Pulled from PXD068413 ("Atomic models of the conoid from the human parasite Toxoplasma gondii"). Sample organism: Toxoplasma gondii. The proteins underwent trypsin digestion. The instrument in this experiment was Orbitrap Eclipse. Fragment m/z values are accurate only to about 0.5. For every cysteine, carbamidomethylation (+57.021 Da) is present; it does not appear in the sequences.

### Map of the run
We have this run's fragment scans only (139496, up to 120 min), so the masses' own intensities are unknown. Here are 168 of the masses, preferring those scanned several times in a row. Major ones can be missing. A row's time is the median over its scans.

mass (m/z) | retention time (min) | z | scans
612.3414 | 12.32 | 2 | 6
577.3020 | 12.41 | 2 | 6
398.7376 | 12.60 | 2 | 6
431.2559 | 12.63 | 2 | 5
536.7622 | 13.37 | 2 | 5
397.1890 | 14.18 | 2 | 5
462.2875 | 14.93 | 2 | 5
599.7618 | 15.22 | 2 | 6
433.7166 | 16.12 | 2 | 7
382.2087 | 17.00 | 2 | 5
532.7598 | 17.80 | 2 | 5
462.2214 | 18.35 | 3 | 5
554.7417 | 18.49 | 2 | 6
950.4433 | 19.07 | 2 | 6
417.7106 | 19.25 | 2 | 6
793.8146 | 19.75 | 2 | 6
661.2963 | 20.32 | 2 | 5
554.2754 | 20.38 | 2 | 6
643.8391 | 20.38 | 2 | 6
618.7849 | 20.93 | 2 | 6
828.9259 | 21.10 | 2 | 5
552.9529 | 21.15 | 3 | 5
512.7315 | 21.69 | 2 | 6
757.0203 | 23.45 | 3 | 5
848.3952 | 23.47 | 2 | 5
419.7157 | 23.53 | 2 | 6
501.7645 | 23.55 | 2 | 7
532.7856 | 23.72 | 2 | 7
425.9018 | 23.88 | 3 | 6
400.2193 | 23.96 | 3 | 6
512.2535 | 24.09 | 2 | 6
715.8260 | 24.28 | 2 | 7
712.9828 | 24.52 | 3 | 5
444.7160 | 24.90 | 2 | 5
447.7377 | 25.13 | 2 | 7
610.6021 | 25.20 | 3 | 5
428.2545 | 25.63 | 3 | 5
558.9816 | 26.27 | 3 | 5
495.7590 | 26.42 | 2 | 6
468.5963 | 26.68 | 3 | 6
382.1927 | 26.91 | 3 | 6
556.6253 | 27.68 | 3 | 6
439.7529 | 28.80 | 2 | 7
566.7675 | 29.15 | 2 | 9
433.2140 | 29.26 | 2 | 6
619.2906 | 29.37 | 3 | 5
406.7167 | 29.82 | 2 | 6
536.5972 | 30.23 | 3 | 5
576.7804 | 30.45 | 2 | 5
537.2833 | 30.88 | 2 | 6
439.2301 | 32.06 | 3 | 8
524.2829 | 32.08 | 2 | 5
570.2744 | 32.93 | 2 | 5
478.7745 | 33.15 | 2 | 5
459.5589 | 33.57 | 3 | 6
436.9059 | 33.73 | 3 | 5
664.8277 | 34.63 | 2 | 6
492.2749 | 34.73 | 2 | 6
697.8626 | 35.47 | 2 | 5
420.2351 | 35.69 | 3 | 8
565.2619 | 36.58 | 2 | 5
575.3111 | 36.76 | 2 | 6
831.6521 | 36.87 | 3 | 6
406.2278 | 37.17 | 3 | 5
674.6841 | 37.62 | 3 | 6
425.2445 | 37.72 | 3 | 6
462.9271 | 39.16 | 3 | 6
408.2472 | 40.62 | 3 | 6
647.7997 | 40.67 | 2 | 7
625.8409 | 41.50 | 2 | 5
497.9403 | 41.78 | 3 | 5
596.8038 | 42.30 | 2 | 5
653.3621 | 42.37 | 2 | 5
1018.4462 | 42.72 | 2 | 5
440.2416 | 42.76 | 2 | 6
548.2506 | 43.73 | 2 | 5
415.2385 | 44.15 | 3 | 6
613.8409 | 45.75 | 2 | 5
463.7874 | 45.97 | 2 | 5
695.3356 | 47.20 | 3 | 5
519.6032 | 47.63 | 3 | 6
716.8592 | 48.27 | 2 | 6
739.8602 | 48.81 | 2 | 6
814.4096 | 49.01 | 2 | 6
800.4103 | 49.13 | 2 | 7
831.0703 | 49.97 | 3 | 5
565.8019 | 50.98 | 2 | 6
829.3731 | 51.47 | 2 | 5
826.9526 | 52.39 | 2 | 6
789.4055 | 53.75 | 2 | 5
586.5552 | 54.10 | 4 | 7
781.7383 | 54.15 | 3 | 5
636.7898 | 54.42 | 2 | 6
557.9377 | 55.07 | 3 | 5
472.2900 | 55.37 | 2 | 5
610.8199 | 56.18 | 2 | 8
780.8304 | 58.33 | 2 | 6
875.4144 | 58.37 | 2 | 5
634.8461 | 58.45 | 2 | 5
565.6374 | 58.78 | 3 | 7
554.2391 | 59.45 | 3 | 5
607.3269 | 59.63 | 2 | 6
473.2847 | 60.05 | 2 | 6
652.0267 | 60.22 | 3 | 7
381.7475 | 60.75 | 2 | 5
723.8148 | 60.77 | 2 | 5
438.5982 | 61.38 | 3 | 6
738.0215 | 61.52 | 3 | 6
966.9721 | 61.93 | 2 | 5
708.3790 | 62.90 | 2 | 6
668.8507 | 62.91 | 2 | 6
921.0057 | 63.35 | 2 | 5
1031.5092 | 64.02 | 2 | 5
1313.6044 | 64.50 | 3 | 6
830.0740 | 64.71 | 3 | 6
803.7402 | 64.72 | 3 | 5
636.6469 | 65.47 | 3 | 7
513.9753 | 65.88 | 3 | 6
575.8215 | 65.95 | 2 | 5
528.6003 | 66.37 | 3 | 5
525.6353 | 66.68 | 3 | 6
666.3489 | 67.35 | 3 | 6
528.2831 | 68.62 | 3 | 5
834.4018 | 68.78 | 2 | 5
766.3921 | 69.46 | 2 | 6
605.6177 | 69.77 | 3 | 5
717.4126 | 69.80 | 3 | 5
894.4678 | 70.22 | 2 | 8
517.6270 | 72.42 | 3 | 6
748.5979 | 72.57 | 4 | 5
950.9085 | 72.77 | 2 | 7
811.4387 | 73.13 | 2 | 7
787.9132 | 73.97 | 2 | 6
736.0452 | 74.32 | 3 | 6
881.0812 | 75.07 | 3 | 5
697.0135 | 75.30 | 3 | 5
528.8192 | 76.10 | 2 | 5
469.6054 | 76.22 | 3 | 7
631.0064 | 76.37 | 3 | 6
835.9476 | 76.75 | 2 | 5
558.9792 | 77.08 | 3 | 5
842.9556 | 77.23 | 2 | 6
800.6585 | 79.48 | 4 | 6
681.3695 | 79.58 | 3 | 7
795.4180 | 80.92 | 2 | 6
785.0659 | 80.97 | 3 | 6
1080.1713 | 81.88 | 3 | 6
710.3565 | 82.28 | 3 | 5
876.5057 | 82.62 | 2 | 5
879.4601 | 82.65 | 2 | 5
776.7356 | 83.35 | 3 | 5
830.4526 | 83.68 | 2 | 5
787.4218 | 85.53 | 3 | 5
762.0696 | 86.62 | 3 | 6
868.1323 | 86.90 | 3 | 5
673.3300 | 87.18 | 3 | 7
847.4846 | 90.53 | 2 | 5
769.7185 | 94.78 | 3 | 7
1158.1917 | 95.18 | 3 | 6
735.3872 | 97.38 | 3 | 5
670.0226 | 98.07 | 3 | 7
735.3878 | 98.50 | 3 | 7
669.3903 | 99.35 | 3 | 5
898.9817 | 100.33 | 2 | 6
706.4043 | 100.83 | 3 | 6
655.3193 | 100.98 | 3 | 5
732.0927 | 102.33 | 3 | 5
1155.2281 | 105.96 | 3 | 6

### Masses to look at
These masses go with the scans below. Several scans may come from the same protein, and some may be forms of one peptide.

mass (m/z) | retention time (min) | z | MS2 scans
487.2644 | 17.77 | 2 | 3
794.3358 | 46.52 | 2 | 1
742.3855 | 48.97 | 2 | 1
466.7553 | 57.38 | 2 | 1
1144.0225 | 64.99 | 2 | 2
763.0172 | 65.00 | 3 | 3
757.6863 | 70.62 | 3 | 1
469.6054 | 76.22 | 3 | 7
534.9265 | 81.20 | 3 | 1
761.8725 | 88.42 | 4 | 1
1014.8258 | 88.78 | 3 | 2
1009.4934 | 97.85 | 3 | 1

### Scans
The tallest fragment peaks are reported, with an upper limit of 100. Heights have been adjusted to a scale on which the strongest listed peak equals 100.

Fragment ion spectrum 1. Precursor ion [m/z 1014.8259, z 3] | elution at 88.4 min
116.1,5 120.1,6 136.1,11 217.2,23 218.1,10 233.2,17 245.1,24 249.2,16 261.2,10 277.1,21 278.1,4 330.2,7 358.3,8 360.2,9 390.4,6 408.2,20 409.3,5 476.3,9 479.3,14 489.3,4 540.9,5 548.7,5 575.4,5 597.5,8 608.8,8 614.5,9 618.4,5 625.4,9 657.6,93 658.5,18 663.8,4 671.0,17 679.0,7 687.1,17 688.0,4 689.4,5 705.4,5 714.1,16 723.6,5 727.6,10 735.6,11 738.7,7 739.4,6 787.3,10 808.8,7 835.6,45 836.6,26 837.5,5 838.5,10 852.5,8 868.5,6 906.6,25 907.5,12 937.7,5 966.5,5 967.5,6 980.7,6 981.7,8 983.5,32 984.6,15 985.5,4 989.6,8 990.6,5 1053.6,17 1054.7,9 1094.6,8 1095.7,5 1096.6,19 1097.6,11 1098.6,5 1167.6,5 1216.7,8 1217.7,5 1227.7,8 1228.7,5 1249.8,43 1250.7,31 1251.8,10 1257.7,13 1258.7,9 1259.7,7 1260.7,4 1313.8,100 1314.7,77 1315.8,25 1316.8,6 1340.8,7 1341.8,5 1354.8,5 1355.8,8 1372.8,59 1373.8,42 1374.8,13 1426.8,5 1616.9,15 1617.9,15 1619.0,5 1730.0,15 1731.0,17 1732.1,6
Putative peptide: LYLPVHEQNYDPFIPYM(ox)APYVEEAK
Posterior probability: 99%
Annotation:
y11	1313.8
y11(2+)	657.6
y11 M+1	1314.7
b11	1372.8
y7	835.6
b11 M+1	1373.8
y7 M+1	836.6
y8	906.6
b2	277.1
b11(2+)	687.1
y9	1053.6
b14 M+1	1731.0
y12(2+)	714.1
a2	249.2
b14	1730.0
b13	1616.9
b13 M+1	1617.9
b10	1257.7
y8 M+1	907.5
immonium Y	136.1
b12(2+)	735.6
y9 M+1	1054.7
b10 M+1	1258.7
y4	476.3
y10	1216.7
b11-NH3	1355.8
b7	852.5
b9	1094.6
y3-NH3	330.2
b3	390.4
b8	980.7
immonium F	120.1
b11-H2O	1354.8
y10 M+1	1217.7
y5	575.4
b6	723.6
y12	1426.8

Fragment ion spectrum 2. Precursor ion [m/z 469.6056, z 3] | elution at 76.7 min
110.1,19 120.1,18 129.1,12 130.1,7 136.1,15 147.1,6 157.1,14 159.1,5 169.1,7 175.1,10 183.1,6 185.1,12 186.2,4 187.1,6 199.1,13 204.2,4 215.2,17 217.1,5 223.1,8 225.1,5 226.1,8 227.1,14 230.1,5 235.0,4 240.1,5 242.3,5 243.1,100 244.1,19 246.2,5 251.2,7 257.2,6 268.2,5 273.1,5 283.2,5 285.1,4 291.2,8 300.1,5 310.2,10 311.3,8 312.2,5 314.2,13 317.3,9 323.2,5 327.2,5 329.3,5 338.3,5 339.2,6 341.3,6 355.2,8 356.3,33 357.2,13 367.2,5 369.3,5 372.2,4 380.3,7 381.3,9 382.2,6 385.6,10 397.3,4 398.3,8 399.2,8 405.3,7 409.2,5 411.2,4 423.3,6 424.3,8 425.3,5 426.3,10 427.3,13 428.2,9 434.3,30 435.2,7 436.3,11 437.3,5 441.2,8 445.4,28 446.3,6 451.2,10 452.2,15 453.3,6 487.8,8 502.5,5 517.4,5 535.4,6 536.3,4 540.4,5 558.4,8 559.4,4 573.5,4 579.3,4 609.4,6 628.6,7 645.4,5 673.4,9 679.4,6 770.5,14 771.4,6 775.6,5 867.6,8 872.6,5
Putative peptide: ALELLPPDIQAAR
Posterior probability: 99%
Annotation:
y8(2+)	434.3
y4	445.4
a2 or y1-H2O	157.1
y7	770.5
b4	427.3
b3	314.2
b2	185.1
y7(2+)	385.6
y1	175.1
y3	317.3
y6	673.4
y4(2+)	223.1
y5	558.4
y8	867.6
y7 M+1	771.4
y4 M+1	446.3
y2	246.2

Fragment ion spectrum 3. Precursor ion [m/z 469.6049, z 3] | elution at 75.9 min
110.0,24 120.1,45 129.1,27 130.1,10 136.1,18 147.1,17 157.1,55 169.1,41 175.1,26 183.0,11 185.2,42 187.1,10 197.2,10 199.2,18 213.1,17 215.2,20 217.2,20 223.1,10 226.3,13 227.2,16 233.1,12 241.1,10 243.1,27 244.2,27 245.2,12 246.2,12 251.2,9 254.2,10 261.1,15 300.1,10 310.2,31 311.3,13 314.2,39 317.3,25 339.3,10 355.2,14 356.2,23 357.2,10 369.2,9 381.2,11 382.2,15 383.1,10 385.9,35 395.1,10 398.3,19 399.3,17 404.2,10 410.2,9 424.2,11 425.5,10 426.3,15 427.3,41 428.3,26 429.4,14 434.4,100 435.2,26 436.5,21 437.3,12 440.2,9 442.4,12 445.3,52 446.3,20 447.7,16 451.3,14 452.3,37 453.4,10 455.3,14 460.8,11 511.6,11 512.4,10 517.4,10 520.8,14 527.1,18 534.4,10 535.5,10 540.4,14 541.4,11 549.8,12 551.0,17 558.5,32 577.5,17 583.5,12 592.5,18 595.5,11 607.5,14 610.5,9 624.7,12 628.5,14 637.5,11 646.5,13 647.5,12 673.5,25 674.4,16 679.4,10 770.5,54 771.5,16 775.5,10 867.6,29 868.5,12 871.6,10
Same precursor as scan 2. The peaks in common include scan 2's y3, y4, y5, y6, y7, y7(2+), y8 and y8(2+).
Putative peptide: ALELLPPDIQAAR
Posterior probability: 99%
Annotation:
y8(2+)	434.4
a2 or y1-H2O	157.1
y7	770.5
y4	445.3
b2	185.2
b4	427.3
b3	314.2
y7(2+)	385.9
y5	558.5
b6-H2O(2+)	310.2
y8	867.6
y1	175.1
y6	673.5
y3	317.3
y4 M+1	446.3
y7 M+1	771.5
b5	540.4
y8 M+1	868.5
b6	637.5
b8(2+) or y8-H2O(2+)	425.5

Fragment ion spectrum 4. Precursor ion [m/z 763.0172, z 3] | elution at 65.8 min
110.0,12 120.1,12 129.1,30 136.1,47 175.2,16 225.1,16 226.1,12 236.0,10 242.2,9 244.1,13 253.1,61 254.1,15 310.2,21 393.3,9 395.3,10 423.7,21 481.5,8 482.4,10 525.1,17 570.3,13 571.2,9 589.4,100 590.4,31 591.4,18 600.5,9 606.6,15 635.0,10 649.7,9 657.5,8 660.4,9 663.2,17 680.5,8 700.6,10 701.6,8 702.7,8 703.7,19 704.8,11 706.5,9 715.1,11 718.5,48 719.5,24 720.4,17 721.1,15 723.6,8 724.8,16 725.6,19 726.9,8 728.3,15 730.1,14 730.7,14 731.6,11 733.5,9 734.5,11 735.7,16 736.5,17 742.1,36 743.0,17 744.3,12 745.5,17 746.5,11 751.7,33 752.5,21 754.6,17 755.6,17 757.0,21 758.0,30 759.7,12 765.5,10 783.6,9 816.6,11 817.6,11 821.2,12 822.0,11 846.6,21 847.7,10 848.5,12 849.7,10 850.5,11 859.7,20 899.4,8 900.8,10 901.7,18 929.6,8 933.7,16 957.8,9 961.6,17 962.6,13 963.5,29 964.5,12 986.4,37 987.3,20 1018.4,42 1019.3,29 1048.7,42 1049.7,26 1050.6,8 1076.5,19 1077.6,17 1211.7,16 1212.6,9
Putative peptide: DHGLM(ox)YDDLYSDKEPVFAR
Posterior probability: 99%
Annotation:
y5	589.4
b2	253.1
y6	718.5
immonium Y	136.1
y9	1048.7
y17(2+)	1018.4
y5 M+1	590.4
b8	963.5
y9 M+1	1049.7
y6 M+1	719.5
b3	310.2
y7	846.6
y14(2+)	859.7
b9	1076.5
y11(2+)	663.2
y8	961.6
y9(2+)	525.1
y10	1211.7
y1	175.2
y10(2+)	606.6
y8 M+1	962.6
b5	570.3
immonium F	120.1
b8 M+1	964.5
b7	848.5
a4	395.3
b8(2+)	482.4
y7 M+1	847.7
y10 M+1	1212.6
y3	393.3

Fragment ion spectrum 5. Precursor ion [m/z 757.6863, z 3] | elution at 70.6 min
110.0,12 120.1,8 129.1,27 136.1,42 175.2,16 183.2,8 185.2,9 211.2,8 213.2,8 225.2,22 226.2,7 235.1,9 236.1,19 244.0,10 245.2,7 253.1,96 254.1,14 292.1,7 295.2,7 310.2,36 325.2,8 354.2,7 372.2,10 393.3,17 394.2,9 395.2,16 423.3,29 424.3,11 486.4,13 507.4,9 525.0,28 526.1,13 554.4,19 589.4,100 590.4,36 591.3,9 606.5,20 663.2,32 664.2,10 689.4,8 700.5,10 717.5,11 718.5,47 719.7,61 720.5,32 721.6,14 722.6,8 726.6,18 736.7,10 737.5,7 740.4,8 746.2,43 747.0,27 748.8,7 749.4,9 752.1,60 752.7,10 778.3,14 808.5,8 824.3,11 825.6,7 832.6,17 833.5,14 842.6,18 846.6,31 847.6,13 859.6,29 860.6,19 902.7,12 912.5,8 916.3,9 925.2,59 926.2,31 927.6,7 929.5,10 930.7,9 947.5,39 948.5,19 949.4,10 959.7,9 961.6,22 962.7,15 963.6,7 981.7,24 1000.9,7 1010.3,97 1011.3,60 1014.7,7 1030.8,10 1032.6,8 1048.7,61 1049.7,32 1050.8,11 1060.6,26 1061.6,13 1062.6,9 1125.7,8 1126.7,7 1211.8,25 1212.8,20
Compared with scan 4, this peptide measures about 15.99 Da lighter. Recurring here: scan 4's y7, y8, y9, y9(2+), y10, y10(2+), y11(2+) and y14(2+). Moved by the same mass, divided by the ion's charge: that scan's b5 to 554.4, b7 to 832.6, b8 to 947.5, b9 to 1060.6, y17(2+) to 1010.3.
Putative peptide: DHGLMYDDLYSDKEPVFAR
Posterior probability: 99%
Annotation:
y5	589.4
y17(2+)	1010.3
b2	253.1
y18(3+)	719.7
y9	1048.7
precursor-H2O(3+)	752.1
y15(2+)	925.2
y6	718.5
immonium Y	136.1
b8	947.5
b3	310.2
y5 M+1	590.4
y11(2+)	663.2
y9 M+1	1049.7
y7	846.6
b4	423.3
y14(2+)	859.6
y9(2+)	525.0
b9	1060.6
y10	1211.8
y16(2+)	981.7
a2	225.2
y8	961.6
y10 M+1	1212.8
y10(2+)	606.5
b5	554.4
b8 M+1	948.5
b7	832.6
y3	393.3
y1	175.2
y8 M+1	962.7
b9 M+1	1061.6
y7 M+1	847.6
immonium H	110.0
b4 M+1	424.3
b6	717.5
b8-H2O	929.5
y6-H2O	700.5
a6	689.4
immonium F	120.1
y5(2+)	295.2
b3-H2O	292.1

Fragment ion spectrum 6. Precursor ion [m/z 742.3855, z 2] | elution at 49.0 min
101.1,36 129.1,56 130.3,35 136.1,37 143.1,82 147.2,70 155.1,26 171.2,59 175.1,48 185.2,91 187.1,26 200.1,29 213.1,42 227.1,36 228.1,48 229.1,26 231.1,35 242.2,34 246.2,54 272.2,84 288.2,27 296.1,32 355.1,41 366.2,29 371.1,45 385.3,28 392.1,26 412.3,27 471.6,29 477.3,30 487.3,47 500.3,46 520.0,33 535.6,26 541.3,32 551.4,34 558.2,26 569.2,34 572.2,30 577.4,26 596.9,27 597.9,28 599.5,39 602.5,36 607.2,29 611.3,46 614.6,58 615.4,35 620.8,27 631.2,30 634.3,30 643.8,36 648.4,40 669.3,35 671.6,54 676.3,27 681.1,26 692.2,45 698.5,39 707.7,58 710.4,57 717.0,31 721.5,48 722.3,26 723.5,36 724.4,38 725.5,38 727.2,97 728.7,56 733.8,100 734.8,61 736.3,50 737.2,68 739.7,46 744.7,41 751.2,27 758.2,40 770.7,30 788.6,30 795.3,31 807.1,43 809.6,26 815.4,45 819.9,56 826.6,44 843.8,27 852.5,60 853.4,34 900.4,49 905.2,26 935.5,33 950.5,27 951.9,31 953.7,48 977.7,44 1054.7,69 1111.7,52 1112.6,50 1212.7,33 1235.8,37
Putative peptide: GLTTGTTLQSYDVK
Posterior probability: 99%
Annotation:
precursor-H2O(2+)	733.8
b3	272.2
a2	143.1
y1	147.2
y9	1054.7
y7	852.5
b2	171.2
y2	246.2
y10	1111.7
y8	953.7
y5	611.3
immonium Y	136.1
y7 M+1	853.4
y11	1212.7
y8(2+)	477.3
y11-H2O(2+)	597.9
b5-H2O	412.3

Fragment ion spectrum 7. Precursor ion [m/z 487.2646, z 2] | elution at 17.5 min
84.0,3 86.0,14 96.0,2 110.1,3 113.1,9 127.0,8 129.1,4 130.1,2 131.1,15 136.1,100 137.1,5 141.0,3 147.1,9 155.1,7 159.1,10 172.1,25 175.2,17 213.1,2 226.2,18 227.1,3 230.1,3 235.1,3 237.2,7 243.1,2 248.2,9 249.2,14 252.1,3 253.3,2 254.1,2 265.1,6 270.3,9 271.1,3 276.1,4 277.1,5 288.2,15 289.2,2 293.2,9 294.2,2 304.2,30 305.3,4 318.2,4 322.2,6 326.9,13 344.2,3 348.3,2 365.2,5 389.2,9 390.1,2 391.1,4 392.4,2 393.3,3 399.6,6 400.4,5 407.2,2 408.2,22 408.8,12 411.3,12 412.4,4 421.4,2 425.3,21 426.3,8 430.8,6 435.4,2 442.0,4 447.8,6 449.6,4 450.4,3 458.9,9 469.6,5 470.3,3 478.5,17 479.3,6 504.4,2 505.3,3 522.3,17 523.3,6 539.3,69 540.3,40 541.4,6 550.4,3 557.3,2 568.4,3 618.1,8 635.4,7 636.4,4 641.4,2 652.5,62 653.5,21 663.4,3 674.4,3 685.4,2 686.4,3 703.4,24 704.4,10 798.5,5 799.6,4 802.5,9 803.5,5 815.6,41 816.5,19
Putative peptide: GTYLNHLR
Posterior probability: 99%
Annotation:
immonium Y	136.1
y4	539.3
y5	652.5
y6	815.6
b3-H2O	304.2
y3-NH3 or y6(2+)	408.2
y5 M+1	653.5
y3	425.3
y6 M+1	816.5
precursor-H2O(2+)	478.5
y4-NH3	522.3
y1	175.2
a2	131.1
y2	288.2
immonium L/I	86.0
y5(2+)	326.9
b2	159.1
y2-H2O or y4(2+)	270.3
y7(2+)	458.9
y3 M+1	426.3
y5-NH3	635.4
y4-NH3 M+1	523.3
b3	322.2
y5-NH3 M+1	636.4
b2-H2O	141.0
b6	686.4
immonium H	110.1
b4	435.4

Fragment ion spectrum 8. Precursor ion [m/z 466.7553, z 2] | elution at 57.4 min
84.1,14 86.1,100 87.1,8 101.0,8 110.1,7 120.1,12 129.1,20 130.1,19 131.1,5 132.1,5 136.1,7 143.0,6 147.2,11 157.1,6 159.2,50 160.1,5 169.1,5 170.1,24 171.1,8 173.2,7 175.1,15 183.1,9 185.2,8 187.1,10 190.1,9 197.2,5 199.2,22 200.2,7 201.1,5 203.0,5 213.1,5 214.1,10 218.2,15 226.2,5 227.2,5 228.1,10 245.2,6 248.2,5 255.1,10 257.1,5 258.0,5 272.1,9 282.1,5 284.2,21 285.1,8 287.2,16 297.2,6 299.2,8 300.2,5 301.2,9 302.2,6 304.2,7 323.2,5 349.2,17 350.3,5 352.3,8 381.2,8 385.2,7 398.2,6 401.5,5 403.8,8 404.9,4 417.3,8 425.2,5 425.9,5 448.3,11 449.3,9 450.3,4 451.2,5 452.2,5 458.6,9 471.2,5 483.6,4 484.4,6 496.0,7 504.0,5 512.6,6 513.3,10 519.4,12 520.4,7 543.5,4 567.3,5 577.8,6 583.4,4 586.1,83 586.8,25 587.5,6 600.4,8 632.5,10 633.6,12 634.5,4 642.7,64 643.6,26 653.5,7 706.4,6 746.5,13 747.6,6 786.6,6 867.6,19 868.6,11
Putative peptide: WNLAVMAK
Posterior probability: 99%
Annotation:
immonium L/I	86.1
b2-NH3	284.2
y1-H2O	129.1
y3	349.2
y2	218.2
y7	746.5
y5	519.4
y4	448.3
y1	147.2
y6	632.5
b2	301.2
b7	786.6
y7 M+1	747.6
b5-NH3	567.3
y3 M+1	350.3

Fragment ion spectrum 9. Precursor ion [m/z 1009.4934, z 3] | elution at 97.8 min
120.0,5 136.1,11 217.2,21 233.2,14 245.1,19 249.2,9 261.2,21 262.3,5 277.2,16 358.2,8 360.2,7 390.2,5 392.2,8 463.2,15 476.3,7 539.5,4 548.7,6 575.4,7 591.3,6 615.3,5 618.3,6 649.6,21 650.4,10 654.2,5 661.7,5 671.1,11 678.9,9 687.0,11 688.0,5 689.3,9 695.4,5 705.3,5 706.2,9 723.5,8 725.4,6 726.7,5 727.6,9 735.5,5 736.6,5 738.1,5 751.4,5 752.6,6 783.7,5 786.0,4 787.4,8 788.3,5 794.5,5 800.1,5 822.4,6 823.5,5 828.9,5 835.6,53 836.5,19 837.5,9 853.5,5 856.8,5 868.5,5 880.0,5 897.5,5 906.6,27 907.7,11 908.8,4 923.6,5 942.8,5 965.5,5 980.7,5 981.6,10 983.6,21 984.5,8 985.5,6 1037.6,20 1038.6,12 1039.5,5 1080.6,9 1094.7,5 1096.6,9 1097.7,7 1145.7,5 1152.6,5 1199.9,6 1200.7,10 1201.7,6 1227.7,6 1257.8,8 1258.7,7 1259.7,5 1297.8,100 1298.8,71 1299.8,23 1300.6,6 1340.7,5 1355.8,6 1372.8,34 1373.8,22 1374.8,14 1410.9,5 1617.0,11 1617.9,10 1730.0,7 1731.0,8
Compared with scan 1, this peptide measures about 16.00 Da lighter. Recurring here: that scan's b11(2+), b12(2+), b13, b14, y4, y5, y7 and y8. Moved by the same mass, divided by the ion's charge: scan 1's y9 to 1037.6, y10 to 1200.7, y11 to 1297.8, y11(2+) to 649.6, y12 to 1410.9.
Putative peptide: LYLPVHEQNYDPFIPYMAPYVEEAK
Posterior probability: 99%
Annotation:
y11	1297.8
y11 M+1	1298.8
y7	835.6
b11	1372.8
y8	906.6
b11 M+1	1373.8
y11(2+)	649.6
y9	1037.6
y7 M+1	836.5
b2	277.2
y9 M+1	1038.6
b11(2+)	687.0
b13	1617.0
immonium Y	136.1
y8 M+1	907.7
y10	1200.7
b13 M+1	1617.9
b18(2+)	1096.6
y12(2+)	706.2
b14 M+1	1731.0
b10	1257.8
b6	723.5
b14	1730.0
b10 M+1	1258.7
y5	575.4
y4	476.3
b11-NH3	1355.8
y10 M+1	1201.7
b12(2+)	735.5
b22(2+)	1340.7
b8	980.7
b3	390.2
y19(2+)	1152.6
b9	1094.7
y12	1410.9

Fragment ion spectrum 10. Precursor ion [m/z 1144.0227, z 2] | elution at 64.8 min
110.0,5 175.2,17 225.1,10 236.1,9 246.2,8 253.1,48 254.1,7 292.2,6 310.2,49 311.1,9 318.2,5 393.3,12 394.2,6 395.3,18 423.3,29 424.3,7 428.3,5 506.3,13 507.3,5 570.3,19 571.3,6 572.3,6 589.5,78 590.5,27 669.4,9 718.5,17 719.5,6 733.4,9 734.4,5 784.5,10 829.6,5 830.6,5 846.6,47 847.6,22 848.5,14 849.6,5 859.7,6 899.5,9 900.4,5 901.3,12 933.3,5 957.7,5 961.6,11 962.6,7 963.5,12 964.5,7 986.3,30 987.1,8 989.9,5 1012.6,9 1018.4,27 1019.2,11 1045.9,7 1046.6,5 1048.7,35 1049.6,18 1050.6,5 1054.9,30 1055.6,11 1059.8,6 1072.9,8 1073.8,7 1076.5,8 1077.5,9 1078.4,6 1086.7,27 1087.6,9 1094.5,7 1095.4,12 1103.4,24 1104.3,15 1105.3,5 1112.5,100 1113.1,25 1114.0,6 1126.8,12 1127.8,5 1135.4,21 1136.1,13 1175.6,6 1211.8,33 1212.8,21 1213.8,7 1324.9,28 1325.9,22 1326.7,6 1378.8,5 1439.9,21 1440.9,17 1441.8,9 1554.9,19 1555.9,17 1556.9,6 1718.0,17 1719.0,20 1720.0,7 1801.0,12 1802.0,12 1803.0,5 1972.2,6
Same neutral mass as scan 4, in a different charge state. Recurring here: that scan's y5, y6, y7, y8, y9, y10, y14(2+) and y17(2+).
Putative peptide: DHGLM(ox)YDDLYSDKEPVFAR
Posterior probability: 99%
Annotation:
y5	589.5
b3	310.2
b2	253.1
y7	846.6
y9	1048.7
y10	1211.8
b4	423.3
y11	1324.9
y17(2+)	1018.4
y18(2+)	1086.7
y5 M+1	590.5
y11 M+1	1325.9
y7 M+1	847.6
precursor-H2O(2+)	1135.4
y12	1439.9
y10 M+1	1212.8
y14 M+1	1719.0
b5	570.3
y13	1554.9
y9 M+1	1049.6
a4	395.3
y12 M+1	1440.9
y13 M+1	1555.9
y6	718.5
y1	175.2
y14	1718.0
y3	393.3
b8	963.5
y8	961.6
a2	225.1
b2-NH3	236.1
b6	733.4
b9	1076.5
y2	246.2
b8 M+1	964.5
b4 M+1	424.3
y8 M+1	962.6
b3-H2O	292.2
y6 M+1	719.5
y5-NH3	572.3
b5 M+1	571.3
y14(2+)	859.7
b6 M+1	734.4
y7-NH3	829.6
immonium H	110.0

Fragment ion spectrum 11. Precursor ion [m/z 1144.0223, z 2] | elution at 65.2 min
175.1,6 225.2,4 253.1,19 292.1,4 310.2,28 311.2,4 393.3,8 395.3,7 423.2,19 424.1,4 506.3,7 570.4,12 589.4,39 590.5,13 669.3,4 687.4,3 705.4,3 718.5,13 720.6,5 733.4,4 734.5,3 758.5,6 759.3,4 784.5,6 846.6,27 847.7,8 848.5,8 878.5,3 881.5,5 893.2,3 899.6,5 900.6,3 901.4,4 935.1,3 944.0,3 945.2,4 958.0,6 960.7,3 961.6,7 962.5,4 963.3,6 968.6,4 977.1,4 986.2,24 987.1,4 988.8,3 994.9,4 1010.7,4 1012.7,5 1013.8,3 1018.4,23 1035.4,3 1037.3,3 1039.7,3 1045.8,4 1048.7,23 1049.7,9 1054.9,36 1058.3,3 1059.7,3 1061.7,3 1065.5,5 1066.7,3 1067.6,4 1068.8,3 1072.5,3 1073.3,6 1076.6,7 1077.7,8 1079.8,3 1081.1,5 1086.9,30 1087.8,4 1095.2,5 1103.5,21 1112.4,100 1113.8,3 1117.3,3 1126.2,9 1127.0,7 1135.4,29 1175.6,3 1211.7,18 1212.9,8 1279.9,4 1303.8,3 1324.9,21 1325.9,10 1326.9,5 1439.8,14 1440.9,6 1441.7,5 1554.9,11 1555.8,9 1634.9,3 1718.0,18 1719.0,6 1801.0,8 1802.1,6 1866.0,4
Same neutral mass as scan 4, at another charge. The peaks in common include that scan's y3, y5, y6, y7, y8, y9, y10 and y17(2+).
Putative peptide: DHGLM(ox)YDDLYSDKEPVFAR
Posterior probability: 99%
Annotation:
y5	589.4
y18(2+)	1086.9
precursor-H2O(2+)	1135.4
b3	310.2
y7	846.6
y17(2+)	1018.4
y9	1048.7
y11	1324.9
b4	423.2
b2	253.1
y10	1211.7
y14	1718.0
y12	1439.8
y6	718.5
y5 M+1	590.5
b5	570.4
y13	1554.9
y11 M+1	1325.9
y9 M+1	1049.7
y13 M+1	1555.8
y10 M+1	1212.9
b7	848.5
y3	393.3
y7 M+1	847.7
a4	395.3
b9	1076.6
y8	961.6
y12 M+1	1440.9
b8	963.3
y1	175.1
y14 M+1	1719.0
y12(2+)	720.6
b12	1441.7
a2	225.2
b6	733.4
y8 M+1	962.5
b4 M+1	424.1
a6	705.4

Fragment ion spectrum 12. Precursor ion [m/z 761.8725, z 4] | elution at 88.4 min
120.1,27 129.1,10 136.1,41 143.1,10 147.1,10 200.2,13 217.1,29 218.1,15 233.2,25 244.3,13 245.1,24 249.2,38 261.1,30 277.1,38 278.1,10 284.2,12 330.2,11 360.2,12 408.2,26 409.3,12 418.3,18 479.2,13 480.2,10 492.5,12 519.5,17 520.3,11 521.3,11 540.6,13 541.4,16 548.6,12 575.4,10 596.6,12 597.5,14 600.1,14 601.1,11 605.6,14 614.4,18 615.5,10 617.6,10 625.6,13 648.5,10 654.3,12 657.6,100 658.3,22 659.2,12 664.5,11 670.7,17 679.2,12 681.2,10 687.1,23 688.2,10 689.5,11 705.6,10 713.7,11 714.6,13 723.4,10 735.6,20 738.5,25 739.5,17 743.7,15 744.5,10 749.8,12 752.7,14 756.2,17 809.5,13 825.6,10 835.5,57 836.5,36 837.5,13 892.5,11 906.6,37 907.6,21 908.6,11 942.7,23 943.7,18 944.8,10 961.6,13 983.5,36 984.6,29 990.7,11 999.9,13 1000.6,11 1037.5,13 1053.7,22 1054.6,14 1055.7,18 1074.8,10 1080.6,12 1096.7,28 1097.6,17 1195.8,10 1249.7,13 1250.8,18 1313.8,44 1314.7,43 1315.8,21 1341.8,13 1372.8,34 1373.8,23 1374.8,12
Putative peptide: LYLPVHEQNYDPFIPYM(ox)APYVEEAK selected as M+2
Posterior probability: 98%
Annotation:
y11(2+)	657.6
y7	835.5
y11	1313.8
y11 M+1	1314.7
immonium Y	136.1
b2	277.1
a2	249.2
y8	906.6
y7 M+1	836.5
b11	1372.8
immonium F	120.1
y6	738.5
b11(2+)	687.1
b11 M+1	1373.8
y9	1053.7
y8 M+1	907.6
b12(2+)	735.6
y9 M+1	1054.6
y1	147.1
y5	575.4

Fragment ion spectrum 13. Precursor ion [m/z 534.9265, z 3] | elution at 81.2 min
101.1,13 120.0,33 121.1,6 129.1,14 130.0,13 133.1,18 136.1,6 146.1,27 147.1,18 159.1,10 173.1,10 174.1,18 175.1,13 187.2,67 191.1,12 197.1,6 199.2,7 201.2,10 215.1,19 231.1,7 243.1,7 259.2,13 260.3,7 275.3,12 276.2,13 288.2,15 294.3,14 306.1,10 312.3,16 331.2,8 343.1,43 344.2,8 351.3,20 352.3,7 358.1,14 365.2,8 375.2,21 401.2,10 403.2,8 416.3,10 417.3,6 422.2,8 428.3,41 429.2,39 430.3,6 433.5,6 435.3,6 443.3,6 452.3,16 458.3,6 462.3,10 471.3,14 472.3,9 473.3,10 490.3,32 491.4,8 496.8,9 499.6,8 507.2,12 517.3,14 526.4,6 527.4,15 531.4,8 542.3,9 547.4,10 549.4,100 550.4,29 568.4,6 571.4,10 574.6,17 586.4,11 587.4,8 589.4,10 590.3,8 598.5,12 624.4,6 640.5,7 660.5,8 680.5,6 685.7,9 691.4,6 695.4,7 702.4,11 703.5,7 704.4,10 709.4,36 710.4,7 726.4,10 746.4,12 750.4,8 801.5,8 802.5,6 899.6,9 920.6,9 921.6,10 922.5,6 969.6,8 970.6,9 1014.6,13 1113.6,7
Putative peptide: EGASGTAAGGPSSSGPRR selected as M+1
Posterior probability: 50%
Annotation:
b2	187.2
y3	428.3
y7	746.4
b9	702.4
y13(3+)	401.2
a2	159.1
y2	331.2

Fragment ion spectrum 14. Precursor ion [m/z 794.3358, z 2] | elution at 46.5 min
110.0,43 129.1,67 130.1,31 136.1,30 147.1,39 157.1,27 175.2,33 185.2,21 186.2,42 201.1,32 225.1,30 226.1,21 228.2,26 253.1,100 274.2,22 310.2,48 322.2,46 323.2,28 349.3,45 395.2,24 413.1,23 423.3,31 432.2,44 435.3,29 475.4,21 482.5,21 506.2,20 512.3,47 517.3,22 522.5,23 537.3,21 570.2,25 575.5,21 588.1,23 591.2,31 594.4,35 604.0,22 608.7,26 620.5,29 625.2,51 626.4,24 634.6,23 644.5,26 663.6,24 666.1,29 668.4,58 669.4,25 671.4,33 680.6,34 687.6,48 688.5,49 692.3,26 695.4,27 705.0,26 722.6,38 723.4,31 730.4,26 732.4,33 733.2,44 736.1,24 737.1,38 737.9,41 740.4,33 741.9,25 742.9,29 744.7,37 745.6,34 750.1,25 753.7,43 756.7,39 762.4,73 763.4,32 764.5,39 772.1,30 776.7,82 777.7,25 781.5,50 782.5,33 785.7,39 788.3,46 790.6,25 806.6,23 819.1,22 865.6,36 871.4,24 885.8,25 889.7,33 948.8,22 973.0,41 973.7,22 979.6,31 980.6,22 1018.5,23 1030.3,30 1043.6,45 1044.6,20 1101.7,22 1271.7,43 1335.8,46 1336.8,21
Relative to scan 4, the neutral mass is about 699.37 Da lighter. Shared peaks include scan 4's b2, b3 and b5. Moved by the same mass, divided by the ion's charge: scan 4's y7 to 147.1 (y1 here), y9 to 349.3 (y3 here), y10 to 512.3 (y4 here), y17(2+) to 668.4 (y11(2+) here).
Putative peptide: DHGLM(ox)YDDLYSDK
Posterior probability: 99%
Annotation:
b2	253.1
y1-H2O	129.1
y11(2+)	668.4
y5	625.2
b3	310.2
y4	512.3
y11	1335.8
y3	349.3
b6	733.2
immonium H	110.0
y1	147.1
precursor-H2O(2+)	785.7
y12(2+)	737.1
y6	740.4
b4	423.3
immonium Y	136.1
a2	225.1
b10(2+)	620.5
b5	570.2
a4	395.2
y8	1018.5
y11 M+1	1336.8

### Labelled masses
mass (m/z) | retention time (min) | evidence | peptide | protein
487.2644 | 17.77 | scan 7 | GTYLNHLR | Ubiquinol-cytochrome c reductase (A0A125YYJ5)
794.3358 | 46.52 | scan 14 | DHGLM(ox)YDDLYSDK | Ubiquinol-cytochrome c reductase (A0A125YYJ5)
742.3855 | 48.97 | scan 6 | GLTTGTTLQSYDVK | Ubiquitin family protein (S8GH27)
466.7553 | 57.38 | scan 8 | WNLAVMAK | Ubiquinol-cytochrome c reductase (A0A125YYJ5)
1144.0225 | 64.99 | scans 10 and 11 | DHGLM(ox)YDDLYSDKEPVFAR | Ubiquinol-cytochrome c reductase (A0A125YYJ5)
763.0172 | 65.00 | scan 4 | DHGLM(ox)YDDLYSDKEPVFAR | Ubiquinol-cytochrome c reductase (A0A125YYJ5)
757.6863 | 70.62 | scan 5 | DHGLMYDDLYSDKEPVFAR | Ubiquinol-cytochrome c reductase (A0A125YYJ5)
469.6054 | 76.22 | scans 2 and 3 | ALELLPPDIQAAR | Ubiquinol-cytochrome c reductase (A0A125YYJ5)
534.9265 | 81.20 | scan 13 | EGASGTAAGGPSSSGPRR selected as M+1 (uncertain) | Ubiquitin family protein (S8GH27), if the peptide is right
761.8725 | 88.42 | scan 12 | LYLPVHEQNYDPFIPYM(ox)APYVEEAK selected as M+2 | Ubiquinol-cytochrome c reductase (A0A125YYJ5)
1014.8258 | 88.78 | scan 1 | LYLPVHEQNYDPFIPYM(ox)APYVEEAK | Ubiquinol-cytochrome c reductase (A0A125YYJ5)
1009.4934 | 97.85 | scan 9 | LYLPVHEQNYDPFIPYMAPYVEEAK | Ubiquinol-cytochrome c reductase (A0A125YYJ5)

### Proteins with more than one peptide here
- Scans 1, 2, 3, 4, 5, 7, 8, 9, 10, 11, 12 and 14: 6 peptides of Ubiquinol-cytochrome c reductase (TGME49_288750, A0A125YYJ5). These scans cover residues 60-67, 71-102 and 109-141 of its 234 residues.